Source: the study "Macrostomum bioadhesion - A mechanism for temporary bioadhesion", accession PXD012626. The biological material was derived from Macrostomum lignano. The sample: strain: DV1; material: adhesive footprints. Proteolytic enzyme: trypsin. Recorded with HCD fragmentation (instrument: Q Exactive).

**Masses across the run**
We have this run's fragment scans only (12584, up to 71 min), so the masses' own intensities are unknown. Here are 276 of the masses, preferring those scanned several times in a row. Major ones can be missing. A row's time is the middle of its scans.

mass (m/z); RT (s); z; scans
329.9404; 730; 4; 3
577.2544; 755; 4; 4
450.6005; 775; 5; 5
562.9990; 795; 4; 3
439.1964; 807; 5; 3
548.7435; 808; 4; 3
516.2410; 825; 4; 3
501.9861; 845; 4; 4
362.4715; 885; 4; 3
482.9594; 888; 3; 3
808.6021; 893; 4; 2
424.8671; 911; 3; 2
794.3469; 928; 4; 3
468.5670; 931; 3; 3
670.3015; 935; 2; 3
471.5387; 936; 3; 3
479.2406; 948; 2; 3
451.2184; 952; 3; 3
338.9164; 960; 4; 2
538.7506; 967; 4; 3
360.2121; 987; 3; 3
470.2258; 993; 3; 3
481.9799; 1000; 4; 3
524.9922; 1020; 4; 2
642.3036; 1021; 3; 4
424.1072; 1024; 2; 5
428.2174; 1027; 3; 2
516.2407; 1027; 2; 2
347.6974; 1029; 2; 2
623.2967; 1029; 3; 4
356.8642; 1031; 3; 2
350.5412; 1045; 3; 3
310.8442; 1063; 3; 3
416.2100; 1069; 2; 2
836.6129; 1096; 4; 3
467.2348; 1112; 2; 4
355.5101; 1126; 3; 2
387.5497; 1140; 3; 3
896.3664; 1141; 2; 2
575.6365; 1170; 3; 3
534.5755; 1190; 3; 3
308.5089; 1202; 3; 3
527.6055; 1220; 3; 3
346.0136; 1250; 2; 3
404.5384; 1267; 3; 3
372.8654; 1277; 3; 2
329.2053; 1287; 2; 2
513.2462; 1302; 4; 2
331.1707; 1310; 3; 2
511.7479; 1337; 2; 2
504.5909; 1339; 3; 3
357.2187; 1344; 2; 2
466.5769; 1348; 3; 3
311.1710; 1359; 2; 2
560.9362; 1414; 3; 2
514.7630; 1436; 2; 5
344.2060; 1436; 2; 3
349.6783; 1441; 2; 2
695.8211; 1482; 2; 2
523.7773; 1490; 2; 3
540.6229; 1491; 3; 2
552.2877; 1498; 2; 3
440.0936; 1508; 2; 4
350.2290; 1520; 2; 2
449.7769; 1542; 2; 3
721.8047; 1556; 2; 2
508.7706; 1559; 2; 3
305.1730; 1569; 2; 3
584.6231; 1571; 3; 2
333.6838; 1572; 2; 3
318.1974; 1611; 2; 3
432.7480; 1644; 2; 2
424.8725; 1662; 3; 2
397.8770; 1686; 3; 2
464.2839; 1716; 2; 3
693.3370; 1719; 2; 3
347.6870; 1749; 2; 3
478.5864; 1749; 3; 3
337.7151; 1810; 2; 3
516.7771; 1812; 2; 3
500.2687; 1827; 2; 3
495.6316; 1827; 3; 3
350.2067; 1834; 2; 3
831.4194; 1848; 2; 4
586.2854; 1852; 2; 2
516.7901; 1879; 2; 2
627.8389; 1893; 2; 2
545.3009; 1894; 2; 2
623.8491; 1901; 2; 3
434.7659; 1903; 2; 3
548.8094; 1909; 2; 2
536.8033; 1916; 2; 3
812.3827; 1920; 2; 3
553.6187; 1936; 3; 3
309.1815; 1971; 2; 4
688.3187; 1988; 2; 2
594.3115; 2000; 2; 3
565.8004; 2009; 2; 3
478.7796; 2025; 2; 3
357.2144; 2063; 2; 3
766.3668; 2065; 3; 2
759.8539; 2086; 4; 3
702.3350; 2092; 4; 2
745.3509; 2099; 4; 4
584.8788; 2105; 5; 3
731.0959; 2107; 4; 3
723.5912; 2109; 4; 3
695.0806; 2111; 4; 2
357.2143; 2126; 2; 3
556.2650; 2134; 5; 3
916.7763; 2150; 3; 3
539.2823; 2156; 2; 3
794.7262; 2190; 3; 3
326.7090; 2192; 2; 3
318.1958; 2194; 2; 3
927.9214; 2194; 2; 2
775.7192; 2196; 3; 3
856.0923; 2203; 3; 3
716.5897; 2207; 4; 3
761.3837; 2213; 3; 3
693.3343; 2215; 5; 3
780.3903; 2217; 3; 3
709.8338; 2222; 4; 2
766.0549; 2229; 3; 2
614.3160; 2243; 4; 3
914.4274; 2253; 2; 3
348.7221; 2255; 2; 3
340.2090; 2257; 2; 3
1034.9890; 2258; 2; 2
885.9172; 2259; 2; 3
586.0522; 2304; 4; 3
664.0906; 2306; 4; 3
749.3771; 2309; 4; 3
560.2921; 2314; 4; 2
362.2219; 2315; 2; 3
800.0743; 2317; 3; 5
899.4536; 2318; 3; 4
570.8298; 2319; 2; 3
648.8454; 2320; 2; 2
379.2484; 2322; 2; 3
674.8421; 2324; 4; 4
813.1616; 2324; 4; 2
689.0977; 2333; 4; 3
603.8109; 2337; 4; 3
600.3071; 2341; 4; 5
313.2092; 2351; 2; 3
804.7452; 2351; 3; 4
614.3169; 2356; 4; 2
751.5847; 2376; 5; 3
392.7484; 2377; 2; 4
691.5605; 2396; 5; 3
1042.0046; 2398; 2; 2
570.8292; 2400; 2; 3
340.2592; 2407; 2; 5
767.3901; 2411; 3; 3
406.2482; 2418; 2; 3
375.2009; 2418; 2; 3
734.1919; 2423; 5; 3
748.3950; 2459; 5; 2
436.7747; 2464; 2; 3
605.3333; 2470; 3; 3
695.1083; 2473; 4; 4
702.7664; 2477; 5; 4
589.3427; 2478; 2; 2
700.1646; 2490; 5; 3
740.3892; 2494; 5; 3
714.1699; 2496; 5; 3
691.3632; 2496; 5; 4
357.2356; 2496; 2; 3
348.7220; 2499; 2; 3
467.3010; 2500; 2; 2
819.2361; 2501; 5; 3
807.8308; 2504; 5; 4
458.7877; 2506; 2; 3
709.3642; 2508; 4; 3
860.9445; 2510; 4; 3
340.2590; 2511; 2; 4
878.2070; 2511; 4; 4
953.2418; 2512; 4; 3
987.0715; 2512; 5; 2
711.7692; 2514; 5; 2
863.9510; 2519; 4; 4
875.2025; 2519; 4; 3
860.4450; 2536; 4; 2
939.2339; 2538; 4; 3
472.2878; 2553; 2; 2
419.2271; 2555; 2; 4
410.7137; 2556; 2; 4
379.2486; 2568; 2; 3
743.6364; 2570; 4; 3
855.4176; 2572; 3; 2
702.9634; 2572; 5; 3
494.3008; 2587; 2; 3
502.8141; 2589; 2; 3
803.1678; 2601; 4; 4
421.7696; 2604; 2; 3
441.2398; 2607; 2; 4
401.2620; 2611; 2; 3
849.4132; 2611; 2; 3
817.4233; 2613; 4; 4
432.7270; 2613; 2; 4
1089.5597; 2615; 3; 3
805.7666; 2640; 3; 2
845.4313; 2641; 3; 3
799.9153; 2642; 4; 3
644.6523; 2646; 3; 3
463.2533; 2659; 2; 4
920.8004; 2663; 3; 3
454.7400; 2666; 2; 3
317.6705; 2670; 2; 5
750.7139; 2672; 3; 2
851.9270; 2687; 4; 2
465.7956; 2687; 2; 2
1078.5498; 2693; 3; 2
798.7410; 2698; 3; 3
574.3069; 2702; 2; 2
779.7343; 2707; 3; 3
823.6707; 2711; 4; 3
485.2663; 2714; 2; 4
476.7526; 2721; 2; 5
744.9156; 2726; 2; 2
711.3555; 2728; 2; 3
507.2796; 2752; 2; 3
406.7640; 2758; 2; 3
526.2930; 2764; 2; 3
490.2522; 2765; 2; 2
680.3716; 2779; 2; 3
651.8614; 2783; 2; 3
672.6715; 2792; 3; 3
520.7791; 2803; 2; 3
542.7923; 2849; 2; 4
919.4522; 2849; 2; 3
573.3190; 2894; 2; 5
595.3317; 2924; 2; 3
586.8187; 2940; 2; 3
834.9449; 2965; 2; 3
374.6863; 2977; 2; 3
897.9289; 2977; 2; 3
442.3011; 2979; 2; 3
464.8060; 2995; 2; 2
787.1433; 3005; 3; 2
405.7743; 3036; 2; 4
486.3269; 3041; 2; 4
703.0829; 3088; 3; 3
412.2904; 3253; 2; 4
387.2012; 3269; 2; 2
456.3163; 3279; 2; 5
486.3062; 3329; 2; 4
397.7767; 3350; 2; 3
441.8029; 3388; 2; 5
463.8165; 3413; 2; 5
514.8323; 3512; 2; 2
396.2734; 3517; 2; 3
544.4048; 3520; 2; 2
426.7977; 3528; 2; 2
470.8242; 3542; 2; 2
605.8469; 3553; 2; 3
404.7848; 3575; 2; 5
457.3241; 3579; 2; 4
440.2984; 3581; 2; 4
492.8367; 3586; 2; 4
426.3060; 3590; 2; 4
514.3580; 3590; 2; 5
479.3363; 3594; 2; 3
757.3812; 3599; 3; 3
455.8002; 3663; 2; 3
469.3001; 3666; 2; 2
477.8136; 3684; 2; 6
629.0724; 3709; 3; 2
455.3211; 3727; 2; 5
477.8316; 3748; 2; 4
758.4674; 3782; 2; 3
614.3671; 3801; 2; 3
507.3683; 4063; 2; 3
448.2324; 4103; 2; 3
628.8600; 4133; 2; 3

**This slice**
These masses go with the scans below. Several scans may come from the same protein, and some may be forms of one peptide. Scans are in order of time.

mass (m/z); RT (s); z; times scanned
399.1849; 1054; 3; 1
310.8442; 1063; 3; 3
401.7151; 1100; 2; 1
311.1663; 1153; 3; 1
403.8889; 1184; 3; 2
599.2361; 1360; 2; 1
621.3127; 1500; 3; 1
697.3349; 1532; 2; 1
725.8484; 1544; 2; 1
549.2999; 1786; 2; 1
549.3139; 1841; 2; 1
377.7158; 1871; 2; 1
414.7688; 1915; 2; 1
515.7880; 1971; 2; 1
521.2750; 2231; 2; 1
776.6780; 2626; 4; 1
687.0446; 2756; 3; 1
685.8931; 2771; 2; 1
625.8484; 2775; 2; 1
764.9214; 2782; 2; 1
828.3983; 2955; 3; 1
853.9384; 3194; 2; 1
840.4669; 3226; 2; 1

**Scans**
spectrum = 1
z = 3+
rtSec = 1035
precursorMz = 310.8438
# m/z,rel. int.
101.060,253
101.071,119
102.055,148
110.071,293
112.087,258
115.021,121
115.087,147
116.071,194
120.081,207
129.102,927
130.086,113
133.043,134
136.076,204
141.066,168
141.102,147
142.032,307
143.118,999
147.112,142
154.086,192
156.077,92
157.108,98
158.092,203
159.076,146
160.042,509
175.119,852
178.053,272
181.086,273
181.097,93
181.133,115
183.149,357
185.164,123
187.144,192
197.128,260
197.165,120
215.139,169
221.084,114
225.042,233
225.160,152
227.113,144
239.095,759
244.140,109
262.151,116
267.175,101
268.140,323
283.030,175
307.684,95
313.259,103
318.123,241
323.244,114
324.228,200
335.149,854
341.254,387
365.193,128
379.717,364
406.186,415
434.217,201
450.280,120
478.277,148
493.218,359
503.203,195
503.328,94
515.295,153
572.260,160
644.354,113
Marked peaks: 175.119 is y1 +R, 335.149 is y2 +C[+57.0215], 406.186 is y3 +A, 493.218 is y4 +S, 341.254 is b3 +KIV, 157.108 is y1-H2O, 158.092 is y1-NH3, 318.123 is y2-NH3, 572.260 is y5-H2O, 225.160 is b2-NH3, 323.244 is b3-H2O, 324.228 is b3-NH3, 313.259 is a3, 112.087 is Imm-R-NH3, 133.043 is Imm-C(cam)
Peptide candidates: {"KIVPSAC[+57.0215]R": "99%"}

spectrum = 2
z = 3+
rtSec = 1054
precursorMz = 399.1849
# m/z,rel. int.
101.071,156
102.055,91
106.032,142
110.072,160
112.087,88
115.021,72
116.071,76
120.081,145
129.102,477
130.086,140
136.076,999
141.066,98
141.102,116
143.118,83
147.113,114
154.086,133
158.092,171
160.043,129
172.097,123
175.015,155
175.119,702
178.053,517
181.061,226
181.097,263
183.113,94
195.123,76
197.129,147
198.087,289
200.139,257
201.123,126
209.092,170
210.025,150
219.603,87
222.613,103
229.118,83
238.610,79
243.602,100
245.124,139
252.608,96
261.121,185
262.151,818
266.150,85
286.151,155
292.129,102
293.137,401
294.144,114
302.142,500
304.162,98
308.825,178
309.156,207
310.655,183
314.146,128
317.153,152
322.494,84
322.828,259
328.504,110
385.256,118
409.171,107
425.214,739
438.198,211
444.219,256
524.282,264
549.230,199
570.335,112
Marked peaks: none made
Peptide candidates: unknown

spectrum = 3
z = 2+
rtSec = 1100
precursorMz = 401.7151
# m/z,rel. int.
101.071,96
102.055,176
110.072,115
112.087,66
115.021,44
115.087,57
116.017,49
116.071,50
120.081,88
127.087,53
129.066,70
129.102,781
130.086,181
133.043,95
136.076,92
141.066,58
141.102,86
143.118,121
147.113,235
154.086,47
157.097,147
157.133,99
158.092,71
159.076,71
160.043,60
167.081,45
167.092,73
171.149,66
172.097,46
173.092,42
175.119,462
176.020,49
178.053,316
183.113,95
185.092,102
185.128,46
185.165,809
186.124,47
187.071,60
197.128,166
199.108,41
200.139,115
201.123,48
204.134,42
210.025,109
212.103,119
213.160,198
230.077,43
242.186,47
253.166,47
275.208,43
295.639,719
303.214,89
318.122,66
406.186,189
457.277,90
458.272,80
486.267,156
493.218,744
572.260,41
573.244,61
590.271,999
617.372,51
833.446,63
Compared with scan 1, this peptide measures about 128.09 Da lighter. Shared peaks include that scan's y1, y3 and y4. Moved by the same mass: scan 1's b3 to 213.160 (b2 here).
Marked peaks: 175.119 is y1 +R, 406.186 is y3 +AC[+57.0215], 493.218 is y4 +S, 590.271 is y5 +P, 295.639 is y5++, 213.160 is b2 +IV, 158.092 is y1-NH3, 318.122 is y2-NH3, 572.260 is y5-H2O, 573.244 is y5-NH3, 185.165 is a2, 141.066 is int. SA-H2O, 157.097 is int. PS-CO, 159.076 is int. SA, 167.081 is int. PS-H2O, 185.092 is int. PS, 197.128 is int. VP, 112.087 is Imm-R-NH3, 133.043 is Imm-C(cam)
Peptide candidates: {"IVPSAC[+57.0215]R": "90%"}

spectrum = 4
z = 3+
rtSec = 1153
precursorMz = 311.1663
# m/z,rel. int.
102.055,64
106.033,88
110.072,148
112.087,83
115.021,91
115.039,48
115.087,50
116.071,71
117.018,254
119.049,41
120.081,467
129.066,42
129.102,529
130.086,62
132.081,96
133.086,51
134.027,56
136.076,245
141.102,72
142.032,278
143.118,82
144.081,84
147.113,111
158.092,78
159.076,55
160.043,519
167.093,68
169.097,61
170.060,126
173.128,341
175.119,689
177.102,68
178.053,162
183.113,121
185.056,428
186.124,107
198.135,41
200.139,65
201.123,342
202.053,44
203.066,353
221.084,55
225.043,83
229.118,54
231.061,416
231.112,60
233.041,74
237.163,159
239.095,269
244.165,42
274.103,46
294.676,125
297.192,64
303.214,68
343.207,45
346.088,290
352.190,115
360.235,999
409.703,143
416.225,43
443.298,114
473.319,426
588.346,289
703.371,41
Marked peaks: 175.119 is y1 +R, 303.214 is y2 +K, 360.235 is y3 +G, 473.319 is y4 +I, 237.163 is y4++, 588.346 is y5 +D, 294.676 is y5++, 703.371 is y6 +D, 352.190 is y6++, 409.703 is y7++ +D, 229.118 is b2 +LD, 158.092 is y1-NH3, 343.207 is y3-NH3, 201.123 is a2, 346.088 is int. DDD, 112.087 is Imm-R-NH3
Peptide candidates: {"LDDDIGKR": "99%"}

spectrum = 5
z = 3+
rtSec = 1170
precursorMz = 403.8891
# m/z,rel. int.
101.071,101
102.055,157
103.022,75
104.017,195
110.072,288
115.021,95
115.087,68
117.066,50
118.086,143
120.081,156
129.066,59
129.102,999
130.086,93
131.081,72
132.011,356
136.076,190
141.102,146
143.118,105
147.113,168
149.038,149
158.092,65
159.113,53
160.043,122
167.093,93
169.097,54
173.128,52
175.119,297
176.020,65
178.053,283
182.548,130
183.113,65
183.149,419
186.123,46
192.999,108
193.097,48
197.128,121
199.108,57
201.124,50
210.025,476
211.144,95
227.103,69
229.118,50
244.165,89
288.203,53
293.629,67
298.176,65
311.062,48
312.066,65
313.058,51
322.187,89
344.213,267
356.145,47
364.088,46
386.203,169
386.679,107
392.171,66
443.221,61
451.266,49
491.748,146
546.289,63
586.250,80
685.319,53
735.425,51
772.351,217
Marked peaks: 175.119 is y1 +R, 392.171 is y3 +C[+57.0215]G, 586.250 is y4 +H[+57.0215], 293.629 is y4++, 685.319 is y5 +V, 772.351 is y6 +S, 386.679 is y6++, 443.221 is y7++ +I, 491.748 is y8++ +P, 158.092 is y1-NH3, 211.144 is b2-NH3, 110.072 is Imm-H
Peptide candidates: {"KVPISVH[+57.0215]C[+57.0215]GR": "90%"}

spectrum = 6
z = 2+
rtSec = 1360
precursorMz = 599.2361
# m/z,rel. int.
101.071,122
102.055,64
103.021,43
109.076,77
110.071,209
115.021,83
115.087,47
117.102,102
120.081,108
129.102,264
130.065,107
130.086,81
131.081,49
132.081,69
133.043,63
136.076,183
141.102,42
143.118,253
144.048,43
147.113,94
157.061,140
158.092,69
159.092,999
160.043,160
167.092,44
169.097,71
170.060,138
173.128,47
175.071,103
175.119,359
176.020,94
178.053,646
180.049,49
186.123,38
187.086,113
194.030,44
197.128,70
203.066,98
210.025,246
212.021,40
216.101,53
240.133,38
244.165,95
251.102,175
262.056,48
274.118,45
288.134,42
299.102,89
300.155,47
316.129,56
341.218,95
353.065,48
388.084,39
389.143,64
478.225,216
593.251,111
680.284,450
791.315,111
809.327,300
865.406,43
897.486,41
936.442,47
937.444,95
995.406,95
Marked peaks: 175.119 is y1 +R, 478.225 is y4 +STD, 593.251 is y5 +D, 680.284 is y6 +S, 809.327 is y7 +E, 995.406 is y8 +W, 203.066 is b2 +SD, 389.143 is b3 +W, 158.092 is y1-NH3, 791.315 is y7-H2O, 175.071 is a2, 102.055 is Imm-E, 159.092 is Imm-W
Peptide candidates: {"SDWESDSTDR": "99%"}

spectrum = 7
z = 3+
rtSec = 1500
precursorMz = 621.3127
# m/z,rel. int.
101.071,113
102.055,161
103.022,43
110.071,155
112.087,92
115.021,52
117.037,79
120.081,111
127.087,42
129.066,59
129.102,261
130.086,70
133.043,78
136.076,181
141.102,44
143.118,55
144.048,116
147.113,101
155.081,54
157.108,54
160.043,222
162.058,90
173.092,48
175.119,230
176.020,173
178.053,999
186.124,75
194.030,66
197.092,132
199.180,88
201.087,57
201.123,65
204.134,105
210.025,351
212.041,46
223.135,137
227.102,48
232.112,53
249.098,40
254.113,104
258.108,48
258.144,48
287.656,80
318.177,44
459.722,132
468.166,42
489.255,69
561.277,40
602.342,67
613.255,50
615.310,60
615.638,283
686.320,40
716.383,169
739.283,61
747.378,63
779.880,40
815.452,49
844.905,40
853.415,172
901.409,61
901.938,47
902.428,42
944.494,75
Marked peaks: 175.119 is y1 +R, 223.135 is y3++ +NR, 287.656 is y4++ +E, 459.722 is y7++ +NTE, 779.880 is y13++, 853.415 is y14++ +F, 489.255 is b4, 602.342 is b5 +I, 716.383 is b6 +N, 815.452 is b7 +V, 944.494 is b8 +E, 157.108 is y1-H2O, 686.320 is y5-NH3, 901.409 is y7-NH3, 844.905 is y14-NH3++, 615.310 is precursor-H2O+++, 615.638 is precursor-NH3+++, 101.071 is Imm-Q, 102.055 is Imm-E, 112.087 is Imm-R-NH3, 120.081 is Imm-F
Peptide candidates: {"RFQGINVENTEENRR": "99%"}

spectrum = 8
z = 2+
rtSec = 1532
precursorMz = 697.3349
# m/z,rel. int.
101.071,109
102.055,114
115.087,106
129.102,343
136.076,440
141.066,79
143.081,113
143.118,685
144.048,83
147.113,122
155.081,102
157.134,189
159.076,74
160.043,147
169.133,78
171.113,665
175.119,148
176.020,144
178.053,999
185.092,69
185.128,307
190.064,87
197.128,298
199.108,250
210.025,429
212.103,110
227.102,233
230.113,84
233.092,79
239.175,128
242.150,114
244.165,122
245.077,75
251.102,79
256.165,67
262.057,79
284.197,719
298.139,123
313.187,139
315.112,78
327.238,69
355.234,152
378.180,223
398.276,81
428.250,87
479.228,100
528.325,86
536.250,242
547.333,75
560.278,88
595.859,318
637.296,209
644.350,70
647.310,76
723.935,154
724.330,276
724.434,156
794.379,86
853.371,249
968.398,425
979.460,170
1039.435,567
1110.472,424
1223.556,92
Marked peaks: 147.113 is y1 +K, 378.180 is y3 +C[+57.0215]A, 479.228 is y4 +T, 536.250 is y5 +G, 637.296 is y6 +T, 724.330 is y7 +S, 853.371 is y8 +E, 968.398 is y9 +D, 1039.435 is y10 +A, 1110.472 is y11 +A, 1223.556 is y12 +L, 171.113 is b2 +GI, 284.197 is b3 +L, 355.234 is b4 +A, 129.102 is y1-H2O, 143.118 is a2, 327.238 is a4, 256.165 is int. LAA, 102.055 is Imm-E
Peptide candidates: {"GILAADESTGTC[+57.0215]AK": "99%"}

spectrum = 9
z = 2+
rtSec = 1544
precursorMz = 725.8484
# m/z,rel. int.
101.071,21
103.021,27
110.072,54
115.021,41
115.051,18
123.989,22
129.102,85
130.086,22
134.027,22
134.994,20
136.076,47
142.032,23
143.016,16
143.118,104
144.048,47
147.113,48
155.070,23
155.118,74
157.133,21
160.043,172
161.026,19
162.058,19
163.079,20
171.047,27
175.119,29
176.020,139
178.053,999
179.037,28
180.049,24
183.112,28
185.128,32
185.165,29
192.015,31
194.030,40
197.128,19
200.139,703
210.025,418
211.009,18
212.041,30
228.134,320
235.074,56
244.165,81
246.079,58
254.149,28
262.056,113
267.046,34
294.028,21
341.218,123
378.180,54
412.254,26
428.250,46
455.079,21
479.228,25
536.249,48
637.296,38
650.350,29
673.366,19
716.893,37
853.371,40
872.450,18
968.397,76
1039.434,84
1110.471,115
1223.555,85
Relative to scan 8, the neutral mass is about 57.03 Da heavier. Recurring here: that scan's y4, y5, y6, y8, y9, y10, y11 and y12. Moved by the same mass: that scan's b2 to 228.134, b3 to 341.218, b4 to 412.254.
Marked peaks: 147.113 is y1 +K, 378.180 is y3 +C[+57.0215]A, 479.228 is y4 +T, 536.249 is y5 +G, 637.296 is y6 +T, 853.371 is y8 +ES, 968.397 is y9 +D, 1039.434 is y10 +A, 1110.471 is y11 +A, 1223.555 is y12 +L, 115.051 is b1 +[+57.0215]-G, 228.134 is b2 +I, 341.218 is b3 +L, 412.254 is b4 +A, 129.102 is y1-H2O, 130.086 is y1-NH3, 200.139 is a2
Peptide candidates: {"[+57.0215]-GILAADESTGTC[+57.0215]AK": "85%", "other": "15%"}

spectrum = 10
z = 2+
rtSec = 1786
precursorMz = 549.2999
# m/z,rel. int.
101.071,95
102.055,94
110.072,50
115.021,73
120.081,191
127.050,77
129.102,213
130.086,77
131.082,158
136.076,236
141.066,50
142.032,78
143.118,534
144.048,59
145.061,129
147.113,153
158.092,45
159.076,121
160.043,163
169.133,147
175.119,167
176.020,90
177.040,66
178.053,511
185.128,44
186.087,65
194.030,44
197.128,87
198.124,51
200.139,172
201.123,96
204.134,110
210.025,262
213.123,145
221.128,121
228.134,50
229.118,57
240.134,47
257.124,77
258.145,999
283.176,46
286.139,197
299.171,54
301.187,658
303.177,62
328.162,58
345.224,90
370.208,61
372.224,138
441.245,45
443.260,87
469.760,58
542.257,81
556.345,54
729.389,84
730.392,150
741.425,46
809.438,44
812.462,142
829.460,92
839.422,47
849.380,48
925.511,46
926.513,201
Marked peaks: 147.113 is y1 +K, 204.134 is y2 +G, 301.187 is y3 +P, 372.224 is y4 +A, 443.260 is y5 +A, 556.345 is y6 +I, 741.425 is y8 +NA, 812.462 is y9 +A, 286.139 is b2 +[+57.0215]-DI, 542.257 is b5 +ANA, 129.102 is y1-H2O, 130.086 is y1-NH3, 283.176 is y3-H2O, 145.061 is a1, 258.145 is a2, 240.134 is int. AAP, 257.124 is int. ANA, 299.171 is int. IAN, 370.208 is int. IANA
Peptide candidates: {"[+57.0215]-DIANAIAAPGK": "65%", "D[+57.0215]IANAIAAPGK": "5%", "other": "30%"}
Localization is not certain.

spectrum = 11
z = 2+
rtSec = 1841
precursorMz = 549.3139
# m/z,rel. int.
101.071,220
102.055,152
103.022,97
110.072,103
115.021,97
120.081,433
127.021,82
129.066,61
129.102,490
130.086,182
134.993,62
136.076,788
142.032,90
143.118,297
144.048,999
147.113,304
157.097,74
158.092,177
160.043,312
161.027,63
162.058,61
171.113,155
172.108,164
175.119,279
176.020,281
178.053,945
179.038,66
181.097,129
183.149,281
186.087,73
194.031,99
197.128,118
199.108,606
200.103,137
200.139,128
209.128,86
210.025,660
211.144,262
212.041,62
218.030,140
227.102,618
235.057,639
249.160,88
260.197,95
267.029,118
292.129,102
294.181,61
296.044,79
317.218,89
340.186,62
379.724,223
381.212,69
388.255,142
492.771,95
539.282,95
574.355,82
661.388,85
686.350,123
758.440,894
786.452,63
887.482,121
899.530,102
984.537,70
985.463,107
Marked peaks: 147.113 is y1 +K, 260.197 is y2 +L, 317.218 is y3 +G, 388.255 is y4 +A, 574.355 is y6 +SV, 661.388 is y7 +S, 758.440 is y8 +P, 379.724 is y8++, 887.482 is y9 +E, 984.537 is y10 +P, 492.771 is y10++, 211.144 is b2 +LP, 340.186 is b3 +E, 129.102 is y1-H2O, 130.086 is y1-NH3, 183.149 is a2, 102.055 is Imm-E
Peptide candidates: {"LPEPSSVAGLK": "99%"}

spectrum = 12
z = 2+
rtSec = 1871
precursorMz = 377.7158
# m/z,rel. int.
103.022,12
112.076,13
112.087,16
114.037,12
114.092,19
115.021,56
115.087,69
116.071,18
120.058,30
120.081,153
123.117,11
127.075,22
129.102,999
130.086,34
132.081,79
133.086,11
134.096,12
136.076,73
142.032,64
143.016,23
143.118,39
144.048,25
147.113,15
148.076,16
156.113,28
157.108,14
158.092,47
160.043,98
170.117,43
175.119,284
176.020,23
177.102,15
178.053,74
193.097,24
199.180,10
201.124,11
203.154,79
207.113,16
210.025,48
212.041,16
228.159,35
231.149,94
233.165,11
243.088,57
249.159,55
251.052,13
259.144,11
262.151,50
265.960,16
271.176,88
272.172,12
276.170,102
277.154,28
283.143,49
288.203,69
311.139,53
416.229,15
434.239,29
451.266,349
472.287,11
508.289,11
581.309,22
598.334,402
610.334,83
Marked peaks: none made
Peptide candidates: no peptide assigned

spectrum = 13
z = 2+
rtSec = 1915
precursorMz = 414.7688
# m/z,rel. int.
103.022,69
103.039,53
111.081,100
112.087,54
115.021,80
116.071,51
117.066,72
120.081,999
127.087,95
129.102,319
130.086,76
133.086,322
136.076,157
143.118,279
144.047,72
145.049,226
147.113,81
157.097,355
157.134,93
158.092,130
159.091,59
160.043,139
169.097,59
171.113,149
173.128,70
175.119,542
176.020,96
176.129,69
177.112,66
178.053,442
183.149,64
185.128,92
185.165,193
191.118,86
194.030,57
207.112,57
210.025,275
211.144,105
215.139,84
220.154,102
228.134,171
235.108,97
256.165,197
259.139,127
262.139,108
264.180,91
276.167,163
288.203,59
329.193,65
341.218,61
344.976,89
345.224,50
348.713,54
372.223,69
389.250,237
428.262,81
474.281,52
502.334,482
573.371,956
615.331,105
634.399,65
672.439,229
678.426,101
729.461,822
Marked peaks: 175.119 is y1 +R, 276.167 is y2 +T, 389.250 is y3 +L, 502.334 is y4 +L, 573.371 is y5 +A, 672.439 is y6 +V, 729.461 is y7 +G, 157.097 is b2 +VG, 256.165 is b3 +V, 158.092 is y1-NH3, 259.139 is y2-NH3, 372.223 is y3-NH3, 129.102 is a2, 143.118 is int. VA-CO, 157.134 is int. AL-CO, 171.113 is int. VA, 185.128 is int. AL, 215.139 is int. LT, 228.134 is int. GVA, 341.218 is int. GVAL, 112.087 is Imm-R-NH3
Peptide candidates: {"VGVALLTR": "99%"}

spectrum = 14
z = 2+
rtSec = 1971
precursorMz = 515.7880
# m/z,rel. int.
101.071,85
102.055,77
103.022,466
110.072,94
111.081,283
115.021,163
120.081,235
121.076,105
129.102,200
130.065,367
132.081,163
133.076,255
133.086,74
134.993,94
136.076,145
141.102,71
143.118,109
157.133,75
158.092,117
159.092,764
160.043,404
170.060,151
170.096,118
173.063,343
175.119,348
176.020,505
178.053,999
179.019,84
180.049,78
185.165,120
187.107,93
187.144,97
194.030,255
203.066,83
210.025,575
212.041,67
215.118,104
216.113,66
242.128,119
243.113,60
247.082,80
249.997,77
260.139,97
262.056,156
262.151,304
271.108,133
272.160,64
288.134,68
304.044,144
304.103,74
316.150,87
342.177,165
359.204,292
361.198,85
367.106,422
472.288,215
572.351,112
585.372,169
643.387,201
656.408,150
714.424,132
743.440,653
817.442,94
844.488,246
Marked peaks: 175.119 is y1 +R, 262.151 is y2 +S, 359.204 is y3 +P, 472.288 is y4 +L, 585.372 is y5 +I, 656.408 is y6 +A, 743.440 is y7 +S, 844.488 is y8 +T, 288.134 is b2 +WT, 158.092 is y1-NH3, 342.177 is y3-NH3, 260.139 is a2, 272.160 is int. SAI, 159.092 is Imm-W
Peptide candidates: {"WTSAILPSR": "99%"}

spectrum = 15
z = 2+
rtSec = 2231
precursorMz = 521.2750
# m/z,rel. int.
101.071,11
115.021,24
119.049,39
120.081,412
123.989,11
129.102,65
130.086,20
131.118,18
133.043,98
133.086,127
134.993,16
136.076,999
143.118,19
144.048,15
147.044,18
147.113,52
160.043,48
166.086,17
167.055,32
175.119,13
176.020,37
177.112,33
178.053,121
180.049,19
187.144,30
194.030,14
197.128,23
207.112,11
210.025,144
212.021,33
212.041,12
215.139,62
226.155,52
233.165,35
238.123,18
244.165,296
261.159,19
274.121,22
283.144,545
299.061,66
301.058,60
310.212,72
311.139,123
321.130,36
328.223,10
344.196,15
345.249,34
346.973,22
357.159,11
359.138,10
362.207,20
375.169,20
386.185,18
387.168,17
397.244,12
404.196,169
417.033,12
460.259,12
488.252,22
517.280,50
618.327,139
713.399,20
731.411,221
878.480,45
Marked peaks: 147.113 is y1 +K, 244.165 is y2 +P, 404.196 is y3 +C[+57.0215], 517.280 is y4 +L, 618.327 is y5 +T, 731.411 is y6 +L, 878.480 is y7 +F, 311.139 is b2 +YF, 129.102 is y1-H2O, 130.086 is y1-NH3, 226.155 is y2-H2O, 386.185 is y3-H2O, 387.168 is y3-NH3, 713.399 is y6-H2O, 283.144 is a2, 187.144 is int. LT-CO, 197.128 is int. LT-H2O, 215.139 is int. LT, 233.165 is int. FL-CO, 261.159 is int. FL, 274.121 is int. LC[+57.0215], 310.212 is int. LTL-H2O, 328.223 is int. LTL, 344.196 is int. FLT-H2O, 357.159 is int. TLC[+57.0215]-H2O, 362.207 is int. FLT, 375.169 is int. TLC[+57.0215], 488.252 is int. LTLC[+57.0215], 120.081 is Imm-F, 133.043 is Imm-C(cam), 136.076 is Imm-Y
Peptide candidates: {"YFLTLC[+57.0215]PK": "99%"}

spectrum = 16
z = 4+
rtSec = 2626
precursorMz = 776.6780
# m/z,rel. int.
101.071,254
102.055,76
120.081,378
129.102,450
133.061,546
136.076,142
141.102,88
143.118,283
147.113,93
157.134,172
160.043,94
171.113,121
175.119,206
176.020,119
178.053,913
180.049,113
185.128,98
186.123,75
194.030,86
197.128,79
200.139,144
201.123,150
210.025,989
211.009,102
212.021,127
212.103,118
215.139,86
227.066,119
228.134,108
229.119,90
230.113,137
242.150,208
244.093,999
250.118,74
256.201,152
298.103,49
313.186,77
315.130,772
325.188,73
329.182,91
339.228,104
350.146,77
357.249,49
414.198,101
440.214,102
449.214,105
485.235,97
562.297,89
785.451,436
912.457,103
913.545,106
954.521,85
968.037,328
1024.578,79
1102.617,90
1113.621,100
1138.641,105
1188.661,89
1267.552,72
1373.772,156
Marked peaks: 175.119 is y1 +R, 785.451 is y7, 913.545 is y8 +K, 1113.621 is y10 +EA, 1373.772 is y12 +FL, 968.037 is y17++, 1024.578 is y18++ +I, 1102.617 is y20++ +GV, 1188.661 is y22++ +TA, 244.093 is b2 +DQ, 315.130 is b3 +A, 414.198 is b4 +V, 485.235 is b5 +A, 227.066 is b2-NH3, 298.103 is b3-NH3, 212.103 is int. TAG-H2O, 228.134 is int. AGV, 230.113 is int. TAG, 242.150 is int. AVA, 313.186 is int. ALQ, 329.182 is int. EAK, 350.146 is int. PDH, 449.214 is int. PDHV, 562.297 is int. PDHVI, 101.071 is Imm-Q, 102.055 is Imm-E, 120.081 is Imm-F
Peptide candidates: {"DQAVALQTAGVIPDHVIFLEAKPTVLAER picked at isotope +2": "55%", "DQAVALQ[+0.9840]TAGVIPDHVIFLEAKPTVLAER picked at isotope +1": "35%"}
Deamidation and a 13C precursor both add about 1 Da.

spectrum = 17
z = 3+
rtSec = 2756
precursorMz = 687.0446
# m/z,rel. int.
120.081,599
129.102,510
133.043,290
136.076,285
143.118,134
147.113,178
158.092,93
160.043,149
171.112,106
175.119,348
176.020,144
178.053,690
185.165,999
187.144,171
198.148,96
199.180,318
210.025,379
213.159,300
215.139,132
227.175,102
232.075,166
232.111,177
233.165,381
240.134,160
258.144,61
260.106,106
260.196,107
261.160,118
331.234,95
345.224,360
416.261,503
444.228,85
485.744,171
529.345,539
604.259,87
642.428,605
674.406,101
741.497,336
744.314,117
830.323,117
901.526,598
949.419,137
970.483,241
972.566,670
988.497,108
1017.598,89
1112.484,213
Marked peaks: 175.119 is y1 +R, 345.224 is y3 +GL, 416.261 is y4 +A, 529.345 is y5 +L, 642.428 is y6 +L, 741.497 is y7 +V, 901.526 is y8 +C[+57.0215], 972.566 is y9 +A, 227.175 is b2 +LL, 444.228 is b9++, 988.497 is b10 +T, 158.092 is y1-NH3, 970.483 is b10-H2O, 485.744 is b10-H2O++, 199.180 is a2, 143.118 is int. VA-CO, 171.112 is int. VA, 185.165 is int. VL-CO, 213.159 is int. VL, 232.075 is int. AC[+57.0215], 232.111 is int. C[+57.0215]V-CO, 240.134 is int. GTV-H2O, 258.144 is int. GTV, 260.106 is int. C[+57.0215]V, 133.043 is Imm-C(cam)
Peptide candidates: {"LLKDDSSAGTVAC[+57.0215]VLLAGLR": "99%"}

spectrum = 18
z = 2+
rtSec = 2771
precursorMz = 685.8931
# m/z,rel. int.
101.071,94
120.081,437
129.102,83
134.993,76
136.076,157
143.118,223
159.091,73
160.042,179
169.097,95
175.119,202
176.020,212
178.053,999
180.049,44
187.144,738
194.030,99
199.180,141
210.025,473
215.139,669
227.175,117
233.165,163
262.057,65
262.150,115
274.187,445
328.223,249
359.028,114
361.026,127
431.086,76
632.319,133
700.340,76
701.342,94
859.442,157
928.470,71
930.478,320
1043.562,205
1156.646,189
Marked peaks: 175.119 is y1 +R, 274.187 is y2 +V, 632.319 is y5 +WGD, 859.442 is y7 +NI, 930.478 is y8 +A, 1043.562 is y9 +I, 1156.646 is y10 +L, 215.139 is b2 +TI, 328.223 is b3 +L, 187.144 is a2, 199.180 is int. IL-CO, 227.175 is int. IL, 159.091 is Imm-W
Peptide candidates: {"TILIANIWGDVR": "99%"}

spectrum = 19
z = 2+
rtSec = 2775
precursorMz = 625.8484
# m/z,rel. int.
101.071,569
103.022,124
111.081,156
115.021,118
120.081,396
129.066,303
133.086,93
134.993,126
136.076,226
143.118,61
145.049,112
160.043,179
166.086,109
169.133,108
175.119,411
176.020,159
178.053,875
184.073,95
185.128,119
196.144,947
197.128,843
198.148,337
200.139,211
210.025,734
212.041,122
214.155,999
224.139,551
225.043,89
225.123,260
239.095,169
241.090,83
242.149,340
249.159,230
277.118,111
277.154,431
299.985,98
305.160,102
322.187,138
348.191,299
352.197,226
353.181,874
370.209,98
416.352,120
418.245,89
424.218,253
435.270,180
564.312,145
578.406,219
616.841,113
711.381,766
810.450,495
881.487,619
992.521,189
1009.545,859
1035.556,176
Marked peaks: 175.119 is y1 +R, 322.187 is y2 +F, 435.270 is y3 +L, 564.312 is y4 +E, 711.381 is y5 +F, 810.450 is y6 +V, 881.487 is y7 +A, 1009.545 is y8 +Q, 242.149 is b2 +QI, 370.209 is b3 +Q, 305.160 is y2-NH3, 418.245 is y3-NH3, 992.521 is y8-NH3, 224.139 is b2-H2O, 225.123 is b2-NH3, 352.197 is b3-H2O, 353.181 is b3-NH3, 424.218 is b4-NH3, 101.071 is a1, 214.155 is a2, 616.841 is precursor-H2O++, 277.118 is int. FE, 120.081 is Imm-F
Peptide candidates: {"QIQAVFELFR": "99%"}

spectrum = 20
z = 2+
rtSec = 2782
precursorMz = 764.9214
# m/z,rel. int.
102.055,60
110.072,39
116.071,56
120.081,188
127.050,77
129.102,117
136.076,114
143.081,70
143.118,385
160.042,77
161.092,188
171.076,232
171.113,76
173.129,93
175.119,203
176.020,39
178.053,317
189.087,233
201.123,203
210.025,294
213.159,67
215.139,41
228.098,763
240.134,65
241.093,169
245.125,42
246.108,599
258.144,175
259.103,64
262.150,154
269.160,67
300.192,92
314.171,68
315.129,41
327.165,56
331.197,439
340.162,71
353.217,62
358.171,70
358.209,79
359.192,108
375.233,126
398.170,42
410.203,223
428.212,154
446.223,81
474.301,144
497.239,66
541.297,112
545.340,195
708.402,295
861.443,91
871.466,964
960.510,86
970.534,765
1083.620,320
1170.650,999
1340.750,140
Marked peaks: 175.119 is y1 +R, 262.150 is y2 +S, 375.233 is y3 +L, 474.301 is y4 +V, 545.340 is y5 +A, 708.402 is y6 +Y, 871.466 is y7 +Y, 970.534 is y8 +V, 1083.620 is y9 +L, 1170.650 is y10 +S, 1340.750 is y12 +GI, 189.087 is b2 +TS, 246.108 is b3 +G, 359.192 is b4 +I, 446.223 is b5 +S, 245.125 is y2-NH3, 358.209 is y3-NH3, 171.076 is b2-H2O, 228.098 is b3-H2O, 428.212 is b5-H2O, 541.297 is b6-H2O, 161.092 is a2, 331.197 is a4, 143.118 is int. GI-CO, 171.113 is int. GI, 173.129 is int. IS-CO, 201.123 is int. IS, 213.159 is int. LV, 240.134 is int. SGI-H2O, 258.144 is int. SGI, 300.192 is int. SLV, 398.170 is int. YYA, 497.239 is int. VYYA, 136.076 is Imm-Y
Peptide candidates: {"TSGISLVYYAVLSR": "99%"}

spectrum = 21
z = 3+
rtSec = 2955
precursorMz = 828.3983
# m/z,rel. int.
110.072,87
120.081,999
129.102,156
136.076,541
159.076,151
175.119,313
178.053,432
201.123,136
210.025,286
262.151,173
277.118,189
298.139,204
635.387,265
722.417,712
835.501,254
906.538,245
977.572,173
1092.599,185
Marked peaks: 175.119 is y1 +R, 635.387 is y5, 722.417 is y6 +S, 835.501 is y7 +L, 906.538 is y8 +A, 977.572 is y9 +A, 1092.599 is y10 +D, 159.076 is b2 +SA, 201.123 is int. LS, 277.118 is int. FE, 298.139 is int. PAE, 120.081 is Imm-F, 136.076 is Imm-Y
Peptide candidates: {"SAFESSPAEFSSYDAALSAYLLR picked at isotope +1": "90%"}

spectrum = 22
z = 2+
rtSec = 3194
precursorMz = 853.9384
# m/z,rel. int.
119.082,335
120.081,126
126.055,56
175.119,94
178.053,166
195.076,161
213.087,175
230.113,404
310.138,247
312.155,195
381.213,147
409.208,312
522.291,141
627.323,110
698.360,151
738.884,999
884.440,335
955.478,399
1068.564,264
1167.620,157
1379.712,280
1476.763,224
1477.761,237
Marked peaks: 175.119 is y1 +R, 627.323 is y5, 698.360 is y6 +A, 884.440 is y7 +W, 955.478 is y8 +A, 1068.564 is y9 +L, 1167.620 is y10 +V, 1379.712 is y12 +PD, 1476.763 is y13 +P, 738.884 is y13++, 230.113 is b2 +TQ, 213.087 is b2-NH3, 310.138 is b3-NH3, 312.155 is int. PDV, 409.208 is int. PPDV, 522.291 is int. PPDVL, 120.081 is Imm-F, 1477.761 is y13 iso1
Peptide candidates: {"TQPPDVLAWAAAYFR picked at isotope +1": "99%"}

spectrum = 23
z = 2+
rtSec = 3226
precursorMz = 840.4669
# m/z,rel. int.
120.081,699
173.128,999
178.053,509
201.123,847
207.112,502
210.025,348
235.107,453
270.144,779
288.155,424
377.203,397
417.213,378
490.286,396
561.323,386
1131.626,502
Marked peaks: 377.203 is y3 +TEK, 490.286 is y4 +L, 561.323 is y5 +A, 1131.626 is y10, 201.123 is b2 +SL, 288.155 is b3 +S, 270.144 is b3-H2O, 417.213 is b4-H2O, 173.128 is a2, 207.112 is int. SF-CO, 235.107 is int. SF, 120.081 is Imm-F
Peptide candidates: {"SLSFLEQTVIALTEK picked at isotope +1": "90%"}

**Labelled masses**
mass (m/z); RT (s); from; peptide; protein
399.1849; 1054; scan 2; unknown; -
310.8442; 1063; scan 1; KIVPSAC[+57.0215]R; Large ribosomal subunit protein uL2 (A0A1I8GTW6)
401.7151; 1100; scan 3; IVPSAC[+57.0215]R; Large ribosomal subunit protein uL2 (A0A1I8GTW6)
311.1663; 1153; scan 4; LDDDIGKR; Adenosine kinase (A0A267H4P7)
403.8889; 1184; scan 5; KVPISVH[+57.0215]C[+57.0215]GR; RRM domain-containing protein (A0A1I8IK11)
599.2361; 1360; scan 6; SDWESDSTDR; Aminotran_1_2 domain-containing protein (A0A1I8HWI9)
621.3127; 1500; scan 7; RFQGINVENTEENRR; Fructose-bisphosphate aldolase (A0A1I8GQU2)
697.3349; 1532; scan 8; GILAADESTGTC[+57.0215]AK; Fructose-bisphosphate aldolase (A0A1I8GQU2)
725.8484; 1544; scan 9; [+57.0215]-GILAADESTGTC[+57.0215]AK; Fructose-bisphosphate aldolase (A0A1I8GQU2)
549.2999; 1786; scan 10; [+57.0215]-DIANAIAAPGK (uncertain); Fructose-bisphosphate aldolase (A0A1I8GQU2), if the peptide is right
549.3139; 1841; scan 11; LPEPSSVAGLK; Aminotran_1_2 domain-containing protein (A0A1I8HWI9)
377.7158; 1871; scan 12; unknown; -
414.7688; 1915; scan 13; VGVALLTR; Aminotran_1_2 domain-containing protein (A0A1I8HWI9)
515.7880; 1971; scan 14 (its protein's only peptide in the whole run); WTSAILPSR; 40S ribosomal protein S15a (A0A267GXZ8) (rests on one peptide)
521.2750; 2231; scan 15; YFLTLC[+57.0215]PK; RRM domain-containing protein (A0A1I8IK11)
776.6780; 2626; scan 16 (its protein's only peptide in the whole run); DQAVALQTAGVIPDHVIFLEAKPTVLAER picked at isotope +2 (uncertain); RIIa domain-containing protein (A0A1I8HGE6) (rests on one peptide)
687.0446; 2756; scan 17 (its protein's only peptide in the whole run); LLKDDSSAGTVAC[+57.0215]VLLAGLR; Uncharacterized protein (A0A267GBY4) (rests on one peptide)
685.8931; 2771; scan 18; TILIANIWGDVR; Kinesin-like protein (A0A1I8HAS3)
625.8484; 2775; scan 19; QIQAVFELFR; Kinesin-like protein (A0A1I8HAS3)
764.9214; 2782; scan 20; TSGISLVYYAVLSR; Aminotran_1_2 domain-containing protein (A0A1I8HWI9)
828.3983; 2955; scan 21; SAFESSPAEFSSYDAALSAYLLR picked at isotope +1; Aminotran_1_2 domain-containing protein (A0A1I8HWI9)
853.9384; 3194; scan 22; TQPPDVLAWAAAYFR picked at isotope +1; RIIa domain-containing protein (A0A267DXF6)
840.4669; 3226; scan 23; SLSFLEQTVIALTEK picked at isotope +1; Kinesin-like protein (A0A1I8HAS3)

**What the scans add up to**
- Scans 1 and 3: 2 peptides of Large ribosomal subunit protein uL2 (A0A1I8GTW6). These scans cover residues 156-163 of its 259 residues.
- Scans 5 and 15: 2 peptides of RRM domain-containing protein (A0A1I8IK11). These scans cover residues 1238-1245 and 1262-1271 of its 2173 residues.
- Scans 6, 11, 13, 20 and 21: 5 peptides of Aminotran_1_2 domain-containing protein (A0A1I8HWI9). These scans cover residues 543-550, 579-588, 1004-1017, 1625-1647 and 1885-1895 of its 1993 residues.
- Scans 7, 8 and 9: 2 peptides of Fructose-bisphosphate aldolase (A0A1I8GQU2). These scans cover residues 29-57 of its 363 residues. Scan 10 may belong here too.
- Scans 18, 19 and 23: 3 peptides of Kinesin-like protein (A0A1I8HAS3). These scans cover residues 286-300, 326-337 and 432-441 of its 817 residues.